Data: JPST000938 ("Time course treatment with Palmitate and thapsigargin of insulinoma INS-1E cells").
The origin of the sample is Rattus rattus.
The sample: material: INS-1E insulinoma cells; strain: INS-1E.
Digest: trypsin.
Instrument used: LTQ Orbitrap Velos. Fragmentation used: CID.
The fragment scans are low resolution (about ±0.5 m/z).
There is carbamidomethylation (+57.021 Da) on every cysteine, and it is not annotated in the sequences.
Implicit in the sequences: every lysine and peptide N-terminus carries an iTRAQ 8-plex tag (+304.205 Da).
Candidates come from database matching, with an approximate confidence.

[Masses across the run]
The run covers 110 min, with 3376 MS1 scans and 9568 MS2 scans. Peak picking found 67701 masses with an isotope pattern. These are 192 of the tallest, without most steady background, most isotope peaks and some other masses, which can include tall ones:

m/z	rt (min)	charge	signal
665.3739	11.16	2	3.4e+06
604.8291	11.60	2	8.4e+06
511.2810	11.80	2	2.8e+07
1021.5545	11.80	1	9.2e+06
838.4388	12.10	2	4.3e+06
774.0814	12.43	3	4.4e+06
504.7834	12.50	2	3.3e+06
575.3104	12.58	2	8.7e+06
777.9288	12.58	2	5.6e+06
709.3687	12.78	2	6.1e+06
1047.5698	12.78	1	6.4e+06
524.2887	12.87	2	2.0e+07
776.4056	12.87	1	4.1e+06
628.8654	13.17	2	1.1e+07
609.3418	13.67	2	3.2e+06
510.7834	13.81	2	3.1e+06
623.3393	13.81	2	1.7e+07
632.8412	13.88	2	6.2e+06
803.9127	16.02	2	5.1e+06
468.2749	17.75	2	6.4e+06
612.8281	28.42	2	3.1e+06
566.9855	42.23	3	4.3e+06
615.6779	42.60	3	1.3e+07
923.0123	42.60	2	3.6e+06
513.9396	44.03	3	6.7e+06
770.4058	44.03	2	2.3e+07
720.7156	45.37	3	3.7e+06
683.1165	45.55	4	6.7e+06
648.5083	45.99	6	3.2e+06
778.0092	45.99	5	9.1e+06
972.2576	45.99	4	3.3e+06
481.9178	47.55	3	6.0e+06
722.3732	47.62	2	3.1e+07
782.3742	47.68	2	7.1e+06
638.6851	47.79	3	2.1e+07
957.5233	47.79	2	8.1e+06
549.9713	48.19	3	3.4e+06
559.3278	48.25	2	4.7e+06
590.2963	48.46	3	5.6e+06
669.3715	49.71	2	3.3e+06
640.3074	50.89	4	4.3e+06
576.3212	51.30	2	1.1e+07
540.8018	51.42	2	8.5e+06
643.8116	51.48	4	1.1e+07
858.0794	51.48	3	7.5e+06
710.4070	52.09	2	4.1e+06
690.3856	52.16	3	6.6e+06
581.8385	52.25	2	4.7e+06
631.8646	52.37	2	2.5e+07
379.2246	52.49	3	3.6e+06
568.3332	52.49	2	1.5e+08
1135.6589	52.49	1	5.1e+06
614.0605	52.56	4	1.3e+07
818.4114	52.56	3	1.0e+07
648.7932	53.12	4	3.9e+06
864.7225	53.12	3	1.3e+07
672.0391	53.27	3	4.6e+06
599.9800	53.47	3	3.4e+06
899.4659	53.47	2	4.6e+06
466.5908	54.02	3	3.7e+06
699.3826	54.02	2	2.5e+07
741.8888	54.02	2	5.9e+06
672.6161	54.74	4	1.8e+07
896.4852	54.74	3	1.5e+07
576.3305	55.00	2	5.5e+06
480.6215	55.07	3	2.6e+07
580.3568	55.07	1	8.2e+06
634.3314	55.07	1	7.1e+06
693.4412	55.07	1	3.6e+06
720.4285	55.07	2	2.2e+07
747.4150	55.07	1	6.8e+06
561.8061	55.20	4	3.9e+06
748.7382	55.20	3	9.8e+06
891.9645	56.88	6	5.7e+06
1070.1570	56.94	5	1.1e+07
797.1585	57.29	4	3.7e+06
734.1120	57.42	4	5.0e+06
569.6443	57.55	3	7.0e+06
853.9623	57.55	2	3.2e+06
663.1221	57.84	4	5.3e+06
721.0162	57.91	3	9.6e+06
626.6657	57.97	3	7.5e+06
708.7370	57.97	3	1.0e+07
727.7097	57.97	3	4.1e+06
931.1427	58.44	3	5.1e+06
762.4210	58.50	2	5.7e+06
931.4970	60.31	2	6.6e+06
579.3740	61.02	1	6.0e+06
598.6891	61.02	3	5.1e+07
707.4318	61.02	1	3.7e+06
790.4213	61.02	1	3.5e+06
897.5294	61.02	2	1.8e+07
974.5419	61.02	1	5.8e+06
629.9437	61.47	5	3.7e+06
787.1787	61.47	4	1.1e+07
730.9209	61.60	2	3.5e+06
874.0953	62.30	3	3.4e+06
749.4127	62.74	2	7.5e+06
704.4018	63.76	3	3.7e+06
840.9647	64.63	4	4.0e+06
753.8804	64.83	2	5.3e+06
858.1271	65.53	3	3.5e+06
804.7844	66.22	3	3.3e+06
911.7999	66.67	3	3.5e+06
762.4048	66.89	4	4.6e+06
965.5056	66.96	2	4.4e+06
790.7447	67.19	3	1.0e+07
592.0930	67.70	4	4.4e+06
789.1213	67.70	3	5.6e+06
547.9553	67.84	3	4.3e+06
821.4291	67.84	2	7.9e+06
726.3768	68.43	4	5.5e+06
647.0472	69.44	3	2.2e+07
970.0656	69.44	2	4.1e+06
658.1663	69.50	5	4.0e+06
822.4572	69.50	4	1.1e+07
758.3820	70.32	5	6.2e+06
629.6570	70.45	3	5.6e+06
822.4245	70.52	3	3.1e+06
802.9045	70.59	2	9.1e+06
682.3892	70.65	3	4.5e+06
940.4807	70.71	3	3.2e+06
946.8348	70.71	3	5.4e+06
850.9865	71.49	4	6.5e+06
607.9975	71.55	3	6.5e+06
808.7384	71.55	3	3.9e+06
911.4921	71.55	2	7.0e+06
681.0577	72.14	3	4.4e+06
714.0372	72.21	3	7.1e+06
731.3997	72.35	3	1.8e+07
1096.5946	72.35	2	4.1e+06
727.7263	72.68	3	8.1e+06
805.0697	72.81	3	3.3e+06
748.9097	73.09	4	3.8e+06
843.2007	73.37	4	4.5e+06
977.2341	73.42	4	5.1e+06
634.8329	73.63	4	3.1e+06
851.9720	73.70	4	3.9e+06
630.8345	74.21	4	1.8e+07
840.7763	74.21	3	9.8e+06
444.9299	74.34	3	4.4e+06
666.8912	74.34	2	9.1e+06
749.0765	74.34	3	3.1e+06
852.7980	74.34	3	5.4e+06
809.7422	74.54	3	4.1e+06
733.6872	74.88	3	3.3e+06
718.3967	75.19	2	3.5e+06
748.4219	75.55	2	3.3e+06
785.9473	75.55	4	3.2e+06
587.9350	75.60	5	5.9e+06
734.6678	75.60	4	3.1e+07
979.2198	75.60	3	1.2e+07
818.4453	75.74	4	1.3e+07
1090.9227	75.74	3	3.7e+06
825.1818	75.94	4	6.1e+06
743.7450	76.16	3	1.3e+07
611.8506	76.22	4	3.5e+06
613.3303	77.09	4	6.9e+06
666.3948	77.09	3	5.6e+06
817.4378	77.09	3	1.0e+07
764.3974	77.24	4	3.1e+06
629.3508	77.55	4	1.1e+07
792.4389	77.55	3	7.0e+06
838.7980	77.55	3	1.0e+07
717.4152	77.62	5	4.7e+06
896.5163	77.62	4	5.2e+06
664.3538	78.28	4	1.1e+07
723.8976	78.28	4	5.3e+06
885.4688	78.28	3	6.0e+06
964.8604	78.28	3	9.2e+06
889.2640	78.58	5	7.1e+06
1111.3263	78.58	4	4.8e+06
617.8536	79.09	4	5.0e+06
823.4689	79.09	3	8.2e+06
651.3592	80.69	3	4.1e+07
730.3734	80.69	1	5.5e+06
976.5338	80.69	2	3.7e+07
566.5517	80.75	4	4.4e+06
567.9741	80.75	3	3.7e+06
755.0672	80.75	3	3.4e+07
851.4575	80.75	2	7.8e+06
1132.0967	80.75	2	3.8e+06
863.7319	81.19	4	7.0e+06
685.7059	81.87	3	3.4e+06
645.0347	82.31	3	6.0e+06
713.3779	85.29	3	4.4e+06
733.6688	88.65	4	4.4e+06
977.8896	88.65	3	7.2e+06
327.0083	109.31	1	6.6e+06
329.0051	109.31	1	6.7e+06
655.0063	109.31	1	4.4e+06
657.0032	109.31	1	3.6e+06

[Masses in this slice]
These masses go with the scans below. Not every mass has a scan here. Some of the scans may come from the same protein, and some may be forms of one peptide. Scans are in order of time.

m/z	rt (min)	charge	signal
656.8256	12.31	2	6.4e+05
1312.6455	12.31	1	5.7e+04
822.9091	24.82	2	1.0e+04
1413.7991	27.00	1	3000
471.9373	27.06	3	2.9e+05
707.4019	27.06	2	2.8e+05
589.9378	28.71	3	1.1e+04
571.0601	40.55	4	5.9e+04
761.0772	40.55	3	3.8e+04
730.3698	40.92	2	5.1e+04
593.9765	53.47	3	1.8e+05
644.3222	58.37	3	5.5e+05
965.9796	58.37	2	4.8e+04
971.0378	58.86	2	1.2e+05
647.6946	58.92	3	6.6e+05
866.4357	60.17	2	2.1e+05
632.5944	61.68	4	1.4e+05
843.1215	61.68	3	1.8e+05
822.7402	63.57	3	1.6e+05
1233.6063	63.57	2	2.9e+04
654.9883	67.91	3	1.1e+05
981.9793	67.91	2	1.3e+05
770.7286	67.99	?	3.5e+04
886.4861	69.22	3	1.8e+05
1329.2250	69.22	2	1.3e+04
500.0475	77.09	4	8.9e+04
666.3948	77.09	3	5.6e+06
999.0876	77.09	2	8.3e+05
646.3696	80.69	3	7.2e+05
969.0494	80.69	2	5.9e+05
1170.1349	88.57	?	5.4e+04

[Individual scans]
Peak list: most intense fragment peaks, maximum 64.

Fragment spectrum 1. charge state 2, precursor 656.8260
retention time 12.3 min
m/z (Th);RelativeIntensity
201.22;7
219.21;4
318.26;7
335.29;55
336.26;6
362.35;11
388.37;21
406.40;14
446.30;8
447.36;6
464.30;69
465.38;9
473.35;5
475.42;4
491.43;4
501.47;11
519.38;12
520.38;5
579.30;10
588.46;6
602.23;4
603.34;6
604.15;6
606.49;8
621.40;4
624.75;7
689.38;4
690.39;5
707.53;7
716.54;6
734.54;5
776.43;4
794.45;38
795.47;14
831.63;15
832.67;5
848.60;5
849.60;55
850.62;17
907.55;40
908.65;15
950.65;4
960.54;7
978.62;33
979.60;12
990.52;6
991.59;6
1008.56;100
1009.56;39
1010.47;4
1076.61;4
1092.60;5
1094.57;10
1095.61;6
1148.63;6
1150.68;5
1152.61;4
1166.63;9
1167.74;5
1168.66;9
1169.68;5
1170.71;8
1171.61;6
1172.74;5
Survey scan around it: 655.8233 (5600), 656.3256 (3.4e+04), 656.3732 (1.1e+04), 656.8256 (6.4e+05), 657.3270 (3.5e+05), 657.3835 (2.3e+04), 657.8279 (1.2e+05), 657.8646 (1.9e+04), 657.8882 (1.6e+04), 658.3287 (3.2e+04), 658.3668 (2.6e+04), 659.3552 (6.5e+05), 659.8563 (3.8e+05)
Top candidate: TLSQDECR
Probability: 99%
Peak labels:
| m/z | ion |
|---|---|
| 464.30 | y3 |
| 335.29 | y2 |
| 849.60 | b5 |
| 907.55 | y7 |
| 794.45 | y6 |
| 978.62 | b6 |
| 850.62 | b5 iso1 |
| 908.65 | y7 iso1 |
| 831.63 | b5-H2O |
| 406.40 | b1 |
| 795.47 | y6 iso1 |
| 979.60 | b6 iso1 |
| 519.38 | b2 |
| 501.47 | b2-H2O |
| 579.30 | y4 |
| 465.38 | y3 iso1 |
| 606.49 | b3 |
| 446.30 | y3-H2O |
| 960.54 | b6-H2O |
| 707.53 | y5 |
| 318.26 | y2-NH3 |
| 588.46 | b3-H2O |
| 716.54 | b4-H2O |
| 734.54 | b4 |
| 520.38 | b2 iso1 |
| 690.39 | y5-NH3 |
| 491.43 | a2 |
| 776.43 | y6-H2O |
| 689.38 | y5-H2O |
| 950.65 | a6 |

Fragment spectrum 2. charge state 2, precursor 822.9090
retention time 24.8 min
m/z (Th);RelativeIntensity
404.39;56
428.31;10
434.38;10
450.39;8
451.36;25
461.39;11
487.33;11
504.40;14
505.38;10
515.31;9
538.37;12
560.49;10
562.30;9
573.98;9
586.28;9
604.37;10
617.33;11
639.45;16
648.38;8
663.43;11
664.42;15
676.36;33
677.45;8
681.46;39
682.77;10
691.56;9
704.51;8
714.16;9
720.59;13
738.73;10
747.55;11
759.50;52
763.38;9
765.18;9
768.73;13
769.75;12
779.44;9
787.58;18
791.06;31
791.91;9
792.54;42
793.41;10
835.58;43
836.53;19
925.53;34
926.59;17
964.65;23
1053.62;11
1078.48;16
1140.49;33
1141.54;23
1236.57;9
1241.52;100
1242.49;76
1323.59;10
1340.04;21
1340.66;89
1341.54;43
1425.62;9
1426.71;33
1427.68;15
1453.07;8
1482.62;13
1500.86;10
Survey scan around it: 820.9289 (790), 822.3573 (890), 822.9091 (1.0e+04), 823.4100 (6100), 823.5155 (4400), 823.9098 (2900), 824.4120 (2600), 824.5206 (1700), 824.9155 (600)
Top candidate: VTSQDENSASFR
Probability: 99%
Peak labels:
| m/z | ion |
|---|---|
| 1241.52 | y11 |
| 1242.49 | y11 iso1 |
| 404.39 | b1 |
| 835.58 | b5 |
| 681.46 | y6 |
| 925.53 | y8 |
| 1140.49 | y10 |
| 1141.54 | y10 iso1 |
| 964.65 | b6 |
| 836.53 | b5 iso1 |
| 926.59 | y8 iso1 |
| 664.42 | y6-NH3 |
| 720.59 | b4 |
| 1053.62 | y9 |
| 487.33 | b2-H2O |
| 663.43 | y6-H2O |
| 1323.59 | b10 |
| 1236.57 | b9 |

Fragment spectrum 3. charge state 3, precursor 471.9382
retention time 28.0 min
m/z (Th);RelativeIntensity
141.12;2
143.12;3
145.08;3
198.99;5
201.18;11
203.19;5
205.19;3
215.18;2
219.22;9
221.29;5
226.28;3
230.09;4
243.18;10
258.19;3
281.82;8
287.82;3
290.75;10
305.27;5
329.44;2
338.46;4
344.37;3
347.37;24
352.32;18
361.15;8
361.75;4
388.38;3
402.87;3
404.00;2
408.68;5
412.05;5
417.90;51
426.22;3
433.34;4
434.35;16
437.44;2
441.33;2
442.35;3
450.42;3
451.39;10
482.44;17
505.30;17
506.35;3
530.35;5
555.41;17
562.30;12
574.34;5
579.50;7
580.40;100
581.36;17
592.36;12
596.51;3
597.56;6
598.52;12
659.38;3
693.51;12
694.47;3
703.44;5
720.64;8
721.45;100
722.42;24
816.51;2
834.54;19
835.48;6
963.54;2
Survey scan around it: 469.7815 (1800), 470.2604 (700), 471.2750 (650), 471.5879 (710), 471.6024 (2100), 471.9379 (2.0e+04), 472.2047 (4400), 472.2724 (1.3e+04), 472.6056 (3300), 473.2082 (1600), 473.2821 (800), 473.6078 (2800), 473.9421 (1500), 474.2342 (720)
Top candidate: EASELEK
Probability: 99%
Peak labels:
| m/z | ion |
|---|---|
| 721.45 | b4 |
| 580.40 | y2 |
| 417.90 | b5 2+ |
| 722.42 | b4 iso1 |
| 347.37 | y3 2+ |
| 834.54 | b5 |
| 352.32 | b4-H2O 2+ |
| 505.30 | b2 |
| 581.36 | y2 iso1 |
| 482.44 | b6 2+ |
| 434.35 | b1 |
| 592.36 | b3 |
| 693.51 | y3 |
| 451.39 | y1 |
| 290.75 | y2 2+ |
| 835.48 | b5 iso1 |
| 412.05 | y4 2+ |
| 703.44 | b4-H2O |
| 574.34 | b3-H2O |
| 433.34 | y1-H2O |
| 506.35 | b2 iso1 |
| 694.47 | y3 iso1 |
| 816.51 | b5-H2O |
| 963.54 | b6 |

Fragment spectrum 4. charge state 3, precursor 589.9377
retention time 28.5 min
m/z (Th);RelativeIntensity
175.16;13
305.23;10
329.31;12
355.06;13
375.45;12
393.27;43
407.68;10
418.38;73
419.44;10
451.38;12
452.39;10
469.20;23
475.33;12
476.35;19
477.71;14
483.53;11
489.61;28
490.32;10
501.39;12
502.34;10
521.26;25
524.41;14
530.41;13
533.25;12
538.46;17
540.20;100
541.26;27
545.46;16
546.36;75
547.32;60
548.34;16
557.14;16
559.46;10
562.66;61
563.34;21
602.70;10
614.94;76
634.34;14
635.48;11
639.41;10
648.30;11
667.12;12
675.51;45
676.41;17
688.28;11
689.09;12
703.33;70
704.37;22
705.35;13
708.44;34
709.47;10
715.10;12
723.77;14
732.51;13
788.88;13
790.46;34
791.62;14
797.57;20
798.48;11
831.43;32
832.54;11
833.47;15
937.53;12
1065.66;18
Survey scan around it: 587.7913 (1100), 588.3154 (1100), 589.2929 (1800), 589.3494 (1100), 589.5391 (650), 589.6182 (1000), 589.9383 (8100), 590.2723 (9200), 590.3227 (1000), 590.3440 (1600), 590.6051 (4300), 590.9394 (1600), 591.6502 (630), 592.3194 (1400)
Top candidate: unknown

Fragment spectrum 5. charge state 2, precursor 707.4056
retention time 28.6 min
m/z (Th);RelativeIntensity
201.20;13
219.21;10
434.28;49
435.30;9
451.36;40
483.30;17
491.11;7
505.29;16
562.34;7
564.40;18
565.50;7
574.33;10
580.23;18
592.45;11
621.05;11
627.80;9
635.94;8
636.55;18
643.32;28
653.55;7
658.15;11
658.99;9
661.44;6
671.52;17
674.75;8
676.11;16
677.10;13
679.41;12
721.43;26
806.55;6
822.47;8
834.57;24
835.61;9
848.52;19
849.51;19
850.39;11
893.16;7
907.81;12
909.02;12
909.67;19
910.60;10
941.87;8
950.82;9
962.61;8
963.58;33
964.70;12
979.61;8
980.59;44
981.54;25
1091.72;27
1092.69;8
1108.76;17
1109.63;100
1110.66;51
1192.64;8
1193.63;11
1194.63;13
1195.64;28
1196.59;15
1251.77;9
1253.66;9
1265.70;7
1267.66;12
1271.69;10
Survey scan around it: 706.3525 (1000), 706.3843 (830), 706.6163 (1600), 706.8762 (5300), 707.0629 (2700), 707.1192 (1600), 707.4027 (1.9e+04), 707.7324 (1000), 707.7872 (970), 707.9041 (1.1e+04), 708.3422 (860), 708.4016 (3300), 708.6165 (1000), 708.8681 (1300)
The same neutral mass as scan 3, at another charge. The peaks in common include that scan's b1, b2, b3, b4, b5, b6 and y1.
Top candidate: EASELEK
Probability: 98%
Peak labels:
| m/z | ion |
|---|---|
| 434.28 | b1 |
| 980.59 | y6 |
| 451.36 | y1 |
| 963.58 | b6 |
| 721.43 | b4 |
| 981.54 | y6 iso1 |
| 834.57 | b5 |
| 909.67 | y5 |
| 564.40 | a3 |
| 505.29 | b2 |
| 964.70 | b6 iso1 |
| 592.45 | b3 |
| 910.60 | y5 iso1 |
| 574.33 | b3-H2O |
| 835.61 | b5 iso1 |
| 435.30 | b1 iso1 |
| 962.61 | y6-H2O |
| 822.47 | y4 |
| 562.34 | y2-H2O |
| 491.11 | y6 2+ |
| 806.55 | a5 |

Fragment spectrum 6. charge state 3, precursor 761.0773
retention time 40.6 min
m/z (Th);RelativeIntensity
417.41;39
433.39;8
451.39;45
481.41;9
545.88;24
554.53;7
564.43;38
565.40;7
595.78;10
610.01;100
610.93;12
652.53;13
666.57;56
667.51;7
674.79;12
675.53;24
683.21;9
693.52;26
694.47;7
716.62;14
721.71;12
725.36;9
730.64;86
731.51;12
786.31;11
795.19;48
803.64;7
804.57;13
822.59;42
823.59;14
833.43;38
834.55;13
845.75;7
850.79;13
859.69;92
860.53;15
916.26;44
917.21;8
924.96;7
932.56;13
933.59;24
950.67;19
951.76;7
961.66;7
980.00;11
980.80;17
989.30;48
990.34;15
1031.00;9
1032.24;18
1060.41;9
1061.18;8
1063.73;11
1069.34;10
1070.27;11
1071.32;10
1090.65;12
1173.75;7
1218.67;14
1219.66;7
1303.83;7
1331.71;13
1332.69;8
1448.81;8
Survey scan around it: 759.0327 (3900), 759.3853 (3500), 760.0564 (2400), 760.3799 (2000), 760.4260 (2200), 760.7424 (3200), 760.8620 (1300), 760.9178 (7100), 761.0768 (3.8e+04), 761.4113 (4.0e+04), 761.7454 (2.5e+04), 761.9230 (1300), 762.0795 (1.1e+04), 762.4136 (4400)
Top candidate: QREDQEQLQEEIK
Probability: 99%
Peak labels:
| m/z | ion |
|---|---|
| 610.01 | b7 2+ |
| 859.69 | b11 2+ |
| 730.64 | b9 2+ |
| 666.57 | b8 2+ |
| 795.19 | b10 2+ |
| 451.39 | y1 |
| 916.26 | b12 2+ |
| 822.59 | y4 |
| 417.41 | b4 2+ |
| 564.43 | y2 |
| 833.43 | b4 |
| 693.52 | y3 |
| 545.88 | b6 2+ |
| 675.53 | y3-H2O |
| 933.59 | y5-NH3 or a5 |
| 950.67 | y5 |
| 1218.67 | b7 |
| 823.59 | y4 iso1 |
| 804.57 | y4-H2O |
| 834.55 | b4 iso1 |
| 932.56 | y5-H2O |
| 1331.71 | b8 |
| 1090.65 | b6 |
| 1063.73 | y6 |
| 725.36 | y9 2+ |
| 481.41 | b5 2+ |
| 1332.69 | b8 iso1 |
| 433.39 | b1 or y1-H2O |
| 1448.81 | y9 |
| 951.76 | y5 iso1 |
| 565.40 | y2 iso1 |
| 1173.75 | y7-H2O |
| 961.66 | b5 |
| 694.47 | y3 iso1 |
| 1219.66 | b7 iso1 |
| 924.96 | y12 2+ |

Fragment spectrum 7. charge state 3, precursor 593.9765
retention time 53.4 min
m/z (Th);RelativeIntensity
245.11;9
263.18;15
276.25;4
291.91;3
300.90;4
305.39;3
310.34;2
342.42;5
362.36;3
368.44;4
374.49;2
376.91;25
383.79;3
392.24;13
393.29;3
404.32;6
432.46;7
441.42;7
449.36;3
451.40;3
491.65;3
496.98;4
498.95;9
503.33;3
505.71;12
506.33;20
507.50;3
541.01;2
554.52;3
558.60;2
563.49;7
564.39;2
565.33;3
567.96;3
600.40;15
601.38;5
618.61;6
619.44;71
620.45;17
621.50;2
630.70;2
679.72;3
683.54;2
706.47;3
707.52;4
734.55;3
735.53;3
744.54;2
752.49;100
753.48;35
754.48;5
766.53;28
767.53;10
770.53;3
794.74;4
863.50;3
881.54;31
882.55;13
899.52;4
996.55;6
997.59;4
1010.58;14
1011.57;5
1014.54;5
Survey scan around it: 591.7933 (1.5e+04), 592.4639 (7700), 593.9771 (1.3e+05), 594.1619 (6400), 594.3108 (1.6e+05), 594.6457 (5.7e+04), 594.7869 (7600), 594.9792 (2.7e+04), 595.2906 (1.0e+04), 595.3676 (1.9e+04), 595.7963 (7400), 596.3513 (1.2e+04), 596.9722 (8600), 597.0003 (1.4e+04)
Top candidate: no confident match

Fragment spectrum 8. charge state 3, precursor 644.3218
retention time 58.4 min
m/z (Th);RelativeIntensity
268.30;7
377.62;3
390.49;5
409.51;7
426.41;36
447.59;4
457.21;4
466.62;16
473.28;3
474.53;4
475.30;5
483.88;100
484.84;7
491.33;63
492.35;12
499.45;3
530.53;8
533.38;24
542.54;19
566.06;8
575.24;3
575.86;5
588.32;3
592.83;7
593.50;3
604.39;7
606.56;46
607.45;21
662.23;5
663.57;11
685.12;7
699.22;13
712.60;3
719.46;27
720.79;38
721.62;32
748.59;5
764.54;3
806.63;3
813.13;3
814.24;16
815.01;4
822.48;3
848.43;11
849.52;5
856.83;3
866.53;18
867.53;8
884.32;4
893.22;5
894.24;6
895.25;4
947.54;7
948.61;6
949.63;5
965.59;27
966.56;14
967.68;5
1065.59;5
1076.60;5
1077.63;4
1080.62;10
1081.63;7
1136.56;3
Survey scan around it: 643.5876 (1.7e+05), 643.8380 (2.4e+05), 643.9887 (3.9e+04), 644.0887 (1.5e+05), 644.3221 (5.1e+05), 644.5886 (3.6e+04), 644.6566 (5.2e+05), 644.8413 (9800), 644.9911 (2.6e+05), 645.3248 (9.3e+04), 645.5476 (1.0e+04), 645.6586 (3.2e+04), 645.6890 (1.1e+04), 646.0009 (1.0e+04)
Top candidate: GRW[Dioxidation]DDVFLDSTQR
Probability: 85%
Competing matches: another sequence or form (15%)
Peak labels:
| m/z | ion |
|---|---|
| 491.33 | y4 |
| 606.56 | y5 or b7 2+ |
| 720.79 | b9 2+ |
| 426.41 | b4 2+ |
| 719.46 | y6 |
| 965.59 | y8 |
| 533.38 | b6 2+ |
| 866.53 | y7 |
| 492.35 | y4 iso1 |
| 663.57 | b8 2+ |
| 1080.62 | y9 |
| 867.53 | y7 iso1 |
| 947.54 | y8-H2O |
| 1081.63 | y9 iso1 |
| 1065.59 | b6 |
| 473.28 | y4-H2O |
| 764.54 | b10 2+ |
| 588.32 | y5-H2O |

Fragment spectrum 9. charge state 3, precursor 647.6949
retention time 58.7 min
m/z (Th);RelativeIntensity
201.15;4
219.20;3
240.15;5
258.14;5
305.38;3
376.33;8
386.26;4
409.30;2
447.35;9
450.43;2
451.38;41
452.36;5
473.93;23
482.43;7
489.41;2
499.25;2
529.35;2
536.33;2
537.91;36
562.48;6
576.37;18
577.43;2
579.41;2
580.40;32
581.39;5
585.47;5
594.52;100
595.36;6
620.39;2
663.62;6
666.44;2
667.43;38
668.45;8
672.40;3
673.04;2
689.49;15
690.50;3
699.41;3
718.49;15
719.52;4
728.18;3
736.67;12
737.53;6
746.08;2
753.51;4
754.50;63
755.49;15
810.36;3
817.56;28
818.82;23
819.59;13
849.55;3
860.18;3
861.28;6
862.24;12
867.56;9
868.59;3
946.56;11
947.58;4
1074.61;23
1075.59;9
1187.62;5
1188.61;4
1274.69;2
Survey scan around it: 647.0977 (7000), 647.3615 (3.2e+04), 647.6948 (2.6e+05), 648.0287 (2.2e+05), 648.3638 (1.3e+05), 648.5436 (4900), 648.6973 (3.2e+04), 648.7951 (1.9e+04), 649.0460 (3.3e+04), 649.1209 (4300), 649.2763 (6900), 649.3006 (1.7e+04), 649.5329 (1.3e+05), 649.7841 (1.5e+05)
Top candidate: AAELQEQLSSEK
Probability: 99%
Peak labels:
| m/z | ion |
|---|---|
| 594.52 | b8 2+ |
| 754.50 | y4 |
| 451.38 | y1 |
| 667.43 | y3 |
| 537.91 | b7 2+ |
| 580.40 | y2 |
| 817.56 | b5 |
| 1074.61 | b7 |
| 473.93 | b6 2+ |
| 576.37 | b3 |
| 689.49 | b4 |
| 755.49 | y4 iso1 |
| 946.56 | b6 |
| 867.56 | y5 |
| 447.35 | b2 |
| 1075.59 | b7 iso1 |
| 376.33 | b1 |
| 668.45 | y3 iso1 |
| 562.48 | y2-H2O |
| 581.39 | y2 iso1 |
| 585.47 | b8-H2O 2+ |
| 1187.62 | b8 |
| 452.36 | y1 iso1 |
| 1188.61 | b8 iso1 |
| 947.58 | b6 iso1 |
| 690.50 | b4 iso1 |
| 868.59 | y5 iso1 |
| 849.55 | y5-H2O |
| 577.43 | b3 iso1 |
| 1274.69 | b9 |
| 746.08 | b11 2+ |

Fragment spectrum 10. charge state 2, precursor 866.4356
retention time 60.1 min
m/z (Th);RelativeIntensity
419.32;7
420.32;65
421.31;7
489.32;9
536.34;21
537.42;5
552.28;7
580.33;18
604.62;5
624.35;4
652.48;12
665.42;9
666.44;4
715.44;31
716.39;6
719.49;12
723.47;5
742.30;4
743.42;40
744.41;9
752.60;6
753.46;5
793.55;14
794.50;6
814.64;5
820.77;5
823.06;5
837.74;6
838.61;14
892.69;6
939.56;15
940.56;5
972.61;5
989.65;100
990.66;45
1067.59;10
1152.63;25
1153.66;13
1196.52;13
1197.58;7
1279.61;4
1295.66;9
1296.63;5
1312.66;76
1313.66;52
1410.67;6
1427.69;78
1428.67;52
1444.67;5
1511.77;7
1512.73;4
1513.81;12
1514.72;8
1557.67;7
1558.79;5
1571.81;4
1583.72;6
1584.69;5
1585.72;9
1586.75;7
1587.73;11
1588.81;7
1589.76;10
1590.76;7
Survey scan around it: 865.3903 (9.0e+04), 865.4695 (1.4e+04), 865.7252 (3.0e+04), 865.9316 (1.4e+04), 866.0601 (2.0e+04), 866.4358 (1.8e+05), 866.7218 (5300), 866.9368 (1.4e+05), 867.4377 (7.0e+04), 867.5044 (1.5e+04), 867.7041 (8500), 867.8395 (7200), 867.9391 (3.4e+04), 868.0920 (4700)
Top candidate: DCYPVQETFIR
Probability: 99%
Peak labels:
| m/z | ion |
|---|---|
| 989.65 | y8 |
| 1427.69 | b9-NH3 |
| 1312.66 | y10 |
| 420.32 | b1 |
| 1313.66 | y10 iso1 |
| 1428.67 | b9-NH3 iso1 |
| 990.66 | y8 iso1 |
| 743.42 | b3 |
| 715.44 | a3 |
| 1152.63 | y9 |
| 536.34 | y4 |
| 580.33 | b2 |
| 939.56 | b5 |
| 793.55 | y6 |
| 1196.52 | b7 |
| 1153.66 | y9 iso1 |
| 1067.59 | b6 |
| 1295.66 | y10-NH3 |
| 744.41 | b3 iso1 |
| 665.42 | y5 |
| 552.28 | a2 |
| 1197.58 | b7 iso1 |
| 421.31 | b1 iso1 |
| 892.69 | y7 |
| 794.50 | y6 iso1 |
| 940.56 | b5 iso1 |
| 537.42 | y4 iso1 |
| 1296.63 | y10-NH3 iso1 |
| 972.61 | y8-NH3 |
| 1444.67 | b9 |
| 666.44 | y5 iso1 |
| 1279.61 | b8-H2O |

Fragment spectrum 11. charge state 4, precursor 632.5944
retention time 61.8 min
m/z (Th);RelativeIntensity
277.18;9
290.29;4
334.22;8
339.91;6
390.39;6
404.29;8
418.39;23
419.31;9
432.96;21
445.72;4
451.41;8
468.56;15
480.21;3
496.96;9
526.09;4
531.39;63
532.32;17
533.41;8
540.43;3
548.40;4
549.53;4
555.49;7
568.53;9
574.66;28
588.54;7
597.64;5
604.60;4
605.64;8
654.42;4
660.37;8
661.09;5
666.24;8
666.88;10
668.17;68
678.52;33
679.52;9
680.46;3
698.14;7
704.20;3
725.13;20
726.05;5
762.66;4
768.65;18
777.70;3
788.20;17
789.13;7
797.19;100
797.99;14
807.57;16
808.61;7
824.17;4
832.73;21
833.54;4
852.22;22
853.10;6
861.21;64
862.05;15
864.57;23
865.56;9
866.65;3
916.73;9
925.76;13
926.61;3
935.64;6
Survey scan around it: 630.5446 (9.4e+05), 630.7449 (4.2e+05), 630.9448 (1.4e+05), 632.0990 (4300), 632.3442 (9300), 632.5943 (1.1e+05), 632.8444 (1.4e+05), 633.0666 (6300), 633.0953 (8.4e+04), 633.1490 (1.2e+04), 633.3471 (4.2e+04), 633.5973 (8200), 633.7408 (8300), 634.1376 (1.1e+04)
Top candidate: LLFEGAGSNPGDKTLEDR
Probability: 99%
Peak labels:
| m/z | ion |
|---|---|
| 797.19 | y12 2+ |
| 668.17 | y9 2+ |
| 861.21 | y14 2+ |
| 531.39 | b2 |
| 678.52 | b3 |
| 574.66 | y14 3+ |
| 418.39 | b1 |
| 864.57 | b5 |
| 432.96 | b5 2+ |
| 832.73 | y13 2+ |
| 725.13 | y10 2+ |
| 768.65 | y11 2+ |
| 532.32 | y4 |
| 807.57 | b4 |
| 925.76 | y15 2+ |
| 865.56 | b5 iso1 |
| 496.96 | b7 2+ |
| 679.52 | b3 iso1 |
| 808.61 | b4 iso1 |
| 390.39 | a1 |
| 935.64 | b6 |
| 290.29 | y2 |

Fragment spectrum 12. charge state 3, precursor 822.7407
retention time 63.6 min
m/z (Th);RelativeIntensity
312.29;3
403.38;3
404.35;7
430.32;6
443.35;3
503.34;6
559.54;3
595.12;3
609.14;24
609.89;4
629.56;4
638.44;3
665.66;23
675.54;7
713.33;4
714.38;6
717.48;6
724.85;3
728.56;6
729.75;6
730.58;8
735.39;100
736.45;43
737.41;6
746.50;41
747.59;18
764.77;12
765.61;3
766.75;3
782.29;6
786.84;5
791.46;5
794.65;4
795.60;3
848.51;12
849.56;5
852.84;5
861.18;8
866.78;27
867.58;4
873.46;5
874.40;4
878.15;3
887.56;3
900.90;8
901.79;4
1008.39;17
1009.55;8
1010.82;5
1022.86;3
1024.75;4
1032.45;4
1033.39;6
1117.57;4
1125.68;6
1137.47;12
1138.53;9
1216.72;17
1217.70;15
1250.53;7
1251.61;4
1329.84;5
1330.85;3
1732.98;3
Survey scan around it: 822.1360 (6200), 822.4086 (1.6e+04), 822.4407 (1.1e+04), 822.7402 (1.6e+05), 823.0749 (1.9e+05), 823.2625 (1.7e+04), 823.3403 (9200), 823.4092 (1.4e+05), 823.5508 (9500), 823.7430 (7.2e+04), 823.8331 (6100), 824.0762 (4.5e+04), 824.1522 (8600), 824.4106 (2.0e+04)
Top candidate: VVATAPGCGVIECIPDCTSR
Probability: 99%
Peak labels:
| m/z | ion |
|---|---|
| 735.39 | y6 |
| 736.45 | y6 iso1 |
| 746.50 | b5 |
| 866.78 | b14 2+ |
| 609.14 | b10 2+ |
| 665.66 | b11 2+ |
| 747.59 | b5 iso1 |
| 1008.39 | y8 |
| 1216.72 | b10 |
| 1217.70 | b10 iso1 |
| 1137.47 | y9 |
| 848.51 | y7 |
| 1138.53 | y9 iso1 |
| 1009.55 | y8 iso1 |
| 404.35 | b1 |
| 1250.53 | y10 |
| 728.56 | b5-H2O |
| 503.34 | b2 |
| 849.56 | y7 iso1 |
| 1329.84 | b11 |
| 1117.57 | b9 |
| 1251.61 | y10 iso1 |
| 1330.85 | b11 iso1 |
| 638.44 | y5 |
| 887.56 | y16-H2O 2+ |

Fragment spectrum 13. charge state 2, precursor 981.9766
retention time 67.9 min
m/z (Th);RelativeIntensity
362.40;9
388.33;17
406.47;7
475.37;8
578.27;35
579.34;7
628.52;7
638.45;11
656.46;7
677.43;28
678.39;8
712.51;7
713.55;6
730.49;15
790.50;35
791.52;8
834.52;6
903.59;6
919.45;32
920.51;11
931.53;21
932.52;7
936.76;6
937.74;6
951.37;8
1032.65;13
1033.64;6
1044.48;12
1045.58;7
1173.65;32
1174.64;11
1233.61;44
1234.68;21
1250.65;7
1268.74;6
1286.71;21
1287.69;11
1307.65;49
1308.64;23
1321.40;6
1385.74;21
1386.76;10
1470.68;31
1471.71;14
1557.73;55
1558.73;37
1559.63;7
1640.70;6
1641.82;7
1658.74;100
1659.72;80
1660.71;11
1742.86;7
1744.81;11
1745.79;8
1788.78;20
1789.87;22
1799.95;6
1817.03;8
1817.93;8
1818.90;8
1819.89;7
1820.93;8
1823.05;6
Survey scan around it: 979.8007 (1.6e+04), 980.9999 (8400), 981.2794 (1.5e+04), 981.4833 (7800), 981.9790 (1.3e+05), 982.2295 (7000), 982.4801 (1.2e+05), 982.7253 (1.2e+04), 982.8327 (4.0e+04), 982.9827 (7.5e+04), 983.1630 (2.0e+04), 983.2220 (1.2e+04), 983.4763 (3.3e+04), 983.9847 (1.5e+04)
Top candidate: TSYGW[Dioxidation]IEIVGCADR
Probability: 90%
Peak labels:
| m/z | ion |
|---|---|
| 1557.73 | y13 |
| 1307.65 | y11 |
| 1233.61 | y10-NH3 |
| 1558.73 | y13 iso1 |
| 790.50 | y7 |
| 578.27 | y5 |
| 919.45 | y8 |
| 1173.65 | b7 |
| 1470.68 | y12 |
| 677.43 | y6 |
| 1308.64 | y11 iso1 |
| 1789.87 | b13 iso1 |
| 1286.71 | b8 |
| 931.53 | b5 |
| 1385.74 | b9 |
| 1234.68 | y10-NH3 iso1 |
| 1788.78 | b13 |
| 1471.71 | y12 iso1 |
| 1032.65 | y9 |
| 1044.48 | b6 |
| 1174.64 | b7 iso1 |
| 920.51 | y8 iso1 |
| 638.45 | b3-H2O |
| 1287.69 | b8 iso1 |
| 1386.76 | b9 iso1 |
| 678.39 | y6 iso1 |
| 791.52 | y7 iso1 |
| 475.37 | b2-H2O |
| 1045.58 | b6 iso1 |
| 406.47 | b1 |
| 656.46 | b3 |
| 932.52 | b5 iso1 |
| 628.52 | a3 |
| 579.34 | y5 iso1 |
| 1250.65 | y10 |
| 1268.74 | b8-H2O |
| 903.59 | a5 |
| 1033.64 | y9 iso1 |

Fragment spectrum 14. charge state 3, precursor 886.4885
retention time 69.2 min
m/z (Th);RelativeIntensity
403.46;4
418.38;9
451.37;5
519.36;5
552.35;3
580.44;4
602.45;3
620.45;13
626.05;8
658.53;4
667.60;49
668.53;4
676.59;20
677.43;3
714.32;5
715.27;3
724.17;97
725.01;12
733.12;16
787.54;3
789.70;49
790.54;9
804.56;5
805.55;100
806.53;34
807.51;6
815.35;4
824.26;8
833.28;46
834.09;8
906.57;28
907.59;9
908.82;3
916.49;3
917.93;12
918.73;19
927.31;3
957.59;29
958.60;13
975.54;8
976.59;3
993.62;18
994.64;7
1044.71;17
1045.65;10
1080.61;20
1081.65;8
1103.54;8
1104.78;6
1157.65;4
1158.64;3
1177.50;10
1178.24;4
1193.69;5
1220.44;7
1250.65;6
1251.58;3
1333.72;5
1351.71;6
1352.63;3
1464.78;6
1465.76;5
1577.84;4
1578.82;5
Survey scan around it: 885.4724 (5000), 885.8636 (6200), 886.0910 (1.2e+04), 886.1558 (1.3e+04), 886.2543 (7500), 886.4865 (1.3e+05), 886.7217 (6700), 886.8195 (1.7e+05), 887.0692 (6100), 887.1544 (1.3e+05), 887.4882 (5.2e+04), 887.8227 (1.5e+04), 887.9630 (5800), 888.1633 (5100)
Top candidate: ITTPEEQFTLISSTPQEK
Probability: 99%
Peak labels:
| m/z | ion |
|---|---|
| 805.55 | y4 |
| 724.17 | b10-H2O 2+ |
| 789.70 | b11 2+ |
| 667.60 | b9-H2O 2+ |
| 833.28 | b12 2+ |
| 806.53 | y4 iso1 |
| 957.59 | b6-H2O |
| 906.57 | y5 |
| 1080.61 | y7 |
| 676.59 | b9 2+ |
| 993.62 | y6 |
| 733.12 | b10 2+ |
| 620.45 | b3 |
| 958.60 | b6-H2O iso1 |
| 907.59 | y5 iso1 |
| 418.38 | b1 |
| 1103.54 | b7 |
| 824.26 | b12-H2O 2+ |
| 1081.65 | y7 iso1 |
| 626.05 | b8 2+ |
| 994.64 | y6 iso1 |
| 1250.65 | b8 |
| 1464.78 | b10 |
| 1351.71 | b9 |
| 1465.76 | b10 iso1 |
| 451.37 | y1 |
| 1193.69 | y8 |
| 1333.72 | b9-H2O |
| 1578.82 | b11 iso1 |
| 519.36 | b2 |
| 403.46 | y4 2+ |
| 1577.84 | b11 |
| 580.44 | y2 |
| 787.54 | y4-H2O |
| 1352.63 | b9 iso1 |
| 1251.58 | b8 iso1 |
| 602.45 | b3-H2O |

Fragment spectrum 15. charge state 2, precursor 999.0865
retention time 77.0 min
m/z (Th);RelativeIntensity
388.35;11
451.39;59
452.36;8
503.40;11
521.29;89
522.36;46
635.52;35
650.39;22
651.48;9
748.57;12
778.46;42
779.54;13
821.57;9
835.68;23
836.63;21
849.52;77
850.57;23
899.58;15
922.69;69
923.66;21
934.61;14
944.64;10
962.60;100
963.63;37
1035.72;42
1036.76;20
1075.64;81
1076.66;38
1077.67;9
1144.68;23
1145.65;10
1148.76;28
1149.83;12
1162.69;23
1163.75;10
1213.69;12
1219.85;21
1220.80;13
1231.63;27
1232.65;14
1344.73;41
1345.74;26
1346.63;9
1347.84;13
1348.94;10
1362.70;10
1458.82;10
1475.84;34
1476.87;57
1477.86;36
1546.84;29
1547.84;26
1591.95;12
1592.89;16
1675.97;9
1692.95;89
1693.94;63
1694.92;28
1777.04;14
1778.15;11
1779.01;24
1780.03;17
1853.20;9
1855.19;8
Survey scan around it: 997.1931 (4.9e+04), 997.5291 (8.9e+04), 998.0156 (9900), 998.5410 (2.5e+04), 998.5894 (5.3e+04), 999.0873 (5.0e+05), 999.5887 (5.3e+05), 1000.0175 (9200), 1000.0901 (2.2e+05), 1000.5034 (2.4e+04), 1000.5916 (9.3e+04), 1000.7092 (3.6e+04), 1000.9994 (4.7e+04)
Top candidate: TDEQALLSSILAK
Probability: 99%
Peak labels:
| m/z | ion |
|---|---|
| 962.60 | b6 |
| 521.29 | b2 |
| 1075.64 | b7 |
| 849.52 | b5 |
| 922.69 | y6 |
| 451.39 | y1 |
| 1476.87 | y11 |
| 778.46 | b4 |
| 1035.72 | y7 |
| 1344.73 | b10-H2O |
| 1076.66 | b7 iso1 |
| 963.63 | b6 iso1 |
| 1477.86 | y11 iso1 |
| 635.52 | y3 |
| 1475.84 | b11 |
| 1546.84 | b12 |
| 1148.76 | y8 |
| 1231.63 | b9-H2O |
| 1547.84 | b12 iso1 |
| 1144.68 | b8-H2O |
| 850.57 | b5 iso1 |
| 1162.69 | b8 |
| 835.68 | y5 |
| 650.39 | b3 |
| 923.66 | y6 iso1 |
| 1219.85 | y9 |
| 1036.76 | y7 iso1 |
| 934.61 | a6 |
| 1220.80 | y9 iso1 |
| 779.54 | b4 iso1 |
| 1347.84 | y10 |
| 1149.83 | y8 iso1 |
| 1591.95 | y12 |
| 748.57 | y4 |
| 503.40 | b2-H2O |
| 1458.82 | b11-NH3 |
| 1163.75 | b8 iso1 |
| 1348.94 | y10 iso1 |
| 1362.70 | b10 |
| 651.48 | b3 iso1 |
| 452.36 | y1 iso1 |

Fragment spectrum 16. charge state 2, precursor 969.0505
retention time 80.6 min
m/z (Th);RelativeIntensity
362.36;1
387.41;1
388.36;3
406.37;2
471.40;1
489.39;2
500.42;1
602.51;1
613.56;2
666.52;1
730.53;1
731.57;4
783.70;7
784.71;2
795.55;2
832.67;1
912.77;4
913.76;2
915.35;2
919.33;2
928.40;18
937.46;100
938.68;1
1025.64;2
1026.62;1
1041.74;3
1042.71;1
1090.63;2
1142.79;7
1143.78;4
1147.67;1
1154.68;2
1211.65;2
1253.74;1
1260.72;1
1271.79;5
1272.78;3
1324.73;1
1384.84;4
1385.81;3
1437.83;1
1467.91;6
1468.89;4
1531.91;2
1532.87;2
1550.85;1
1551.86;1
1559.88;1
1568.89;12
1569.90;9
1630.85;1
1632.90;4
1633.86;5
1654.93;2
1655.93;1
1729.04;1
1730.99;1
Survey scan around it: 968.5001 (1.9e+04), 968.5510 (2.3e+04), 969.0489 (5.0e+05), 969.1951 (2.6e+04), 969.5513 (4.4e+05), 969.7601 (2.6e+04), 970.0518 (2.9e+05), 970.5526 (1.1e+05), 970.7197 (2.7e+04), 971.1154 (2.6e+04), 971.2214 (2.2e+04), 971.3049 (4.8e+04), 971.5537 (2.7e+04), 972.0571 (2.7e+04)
Top candidate: TM[Oxidation]LETEEGILLLVR
Probability: 99%
Peak labels:
| m/z | ion |
|---|---|
| 1142.79 | y10 |
| 783.70 | y7 |
| 1271.79 | y11 |
| 912.77 | y8 |
| 1384.84 | y12 |
| 1143.78 | y10 iso1 |
| 1385.81 | y12 iso1 |
| 1041.74 | y9 |
| 1272.78 | y11 iso1 |
| 1154.68 | b7 |
| 613.56 | y5 |
| 784.71 | y7 iso1 |
| 913.76 | y8 iso1 |
| 1211.65 | b8 |
| 1324.73 | b9 |
| 387.41 | y3 |
| 1042.71 | y9 iso1 |
| 500.42 | y4 |
| 1437.83 | b10 |

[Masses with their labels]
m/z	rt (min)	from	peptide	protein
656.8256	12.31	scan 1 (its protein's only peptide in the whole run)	TLSQDECR	Plekha5 (rests on one peptide)
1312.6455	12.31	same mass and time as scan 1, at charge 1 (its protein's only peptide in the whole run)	TLSQDECR	Plekha5 (rests on one peptide)
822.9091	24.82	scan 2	VTSQDENSASFR	Rsl1d1
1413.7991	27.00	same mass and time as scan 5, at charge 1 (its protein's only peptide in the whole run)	EASELEK	Zfp512 (rests on one peptide)
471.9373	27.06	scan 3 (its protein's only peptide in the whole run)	EASELEK	Zfp512 (rests on one peptide)
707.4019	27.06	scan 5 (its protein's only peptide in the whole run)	EASELEK	Zfp512 (rests on one peptide)
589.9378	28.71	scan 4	unlabelled	-
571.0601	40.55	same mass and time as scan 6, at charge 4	QREDQEQLQEEIK	Akap9
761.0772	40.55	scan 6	QREDQEQLQEEIK	Akap9
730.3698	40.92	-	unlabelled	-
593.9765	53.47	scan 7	unlabelled	-
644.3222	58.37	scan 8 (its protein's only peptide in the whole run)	GRW[Dioxidation]DDVFLDSTQR	Rpap3 (rests on one peptide)
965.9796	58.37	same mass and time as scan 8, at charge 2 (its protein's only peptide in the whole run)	GRW[Dioxidation]DDVFLDSTQR	Rpap3 (rests on one peptide)
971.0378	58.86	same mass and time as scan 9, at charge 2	AAELQEQLSSEK	Akap9
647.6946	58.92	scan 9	AAELQEQLSSEK	Akap9
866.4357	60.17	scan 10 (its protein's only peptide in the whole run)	DCYPVQETFIR	Epdr1 (rests on one peptide)
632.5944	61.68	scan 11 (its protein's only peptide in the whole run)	LLFEGAGSNPGDKTLEDR	Atp6v0d1 (rests on one peptide)
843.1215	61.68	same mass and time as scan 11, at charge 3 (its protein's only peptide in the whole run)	LLFEGAGSNPGDKTLEDR	Atp6v0d1 (rests on one peptide)
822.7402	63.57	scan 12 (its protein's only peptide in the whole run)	VVATAPGCGVIECIPDCTSR	Pi4ka (rests on one peptide)
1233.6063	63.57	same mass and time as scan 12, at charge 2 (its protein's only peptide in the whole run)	VVATAPGCGVIECIPDCTSR	Pi4ka (rests on one peptide)
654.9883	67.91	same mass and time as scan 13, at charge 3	TSYGW[Dioxidation]IEIVGCADR	Gars1
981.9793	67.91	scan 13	TSYGW[Dioxidation]IEIVGCADR	Gars1
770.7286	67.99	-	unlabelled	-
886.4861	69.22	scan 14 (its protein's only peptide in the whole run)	ITTPEEQFTLISSTPQEK	Als2 (rests on one peptide)
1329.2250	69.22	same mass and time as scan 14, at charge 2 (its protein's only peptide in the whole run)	ITTPEEQFTLISSTPQEK	Als2 (rests on one peptide)
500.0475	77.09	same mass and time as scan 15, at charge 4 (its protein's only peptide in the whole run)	TDEQALLSSILAK	Lamtor1 (rests on one peptide)
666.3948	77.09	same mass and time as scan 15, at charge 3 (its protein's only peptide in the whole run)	TDEQALLSSILAK	Lamtor1 (rests on one peptide)
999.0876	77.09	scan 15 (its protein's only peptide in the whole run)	TDEQALLSSILAK	Lamtor1 (rests on one peptide)
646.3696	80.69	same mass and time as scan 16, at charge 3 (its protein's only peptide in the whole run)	TM[Oxidation]LETEEGILLLVR	Diaph1 (rests on one peptide)
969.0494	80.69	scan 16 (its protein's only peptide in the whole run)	TM[Oxidation]LETEEGILLLVR	Diaph1 (rests on one peptide)
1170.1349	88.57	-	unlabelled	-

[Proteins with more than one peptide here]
- Scans 6 and 9: 2 peptides of A-kinase anchoring protein 9 (Akap9, A0A0G2K548, Rattus norvegicus). These scans cover residues 1572-1584 and 3090-3101 of its 3847 residues.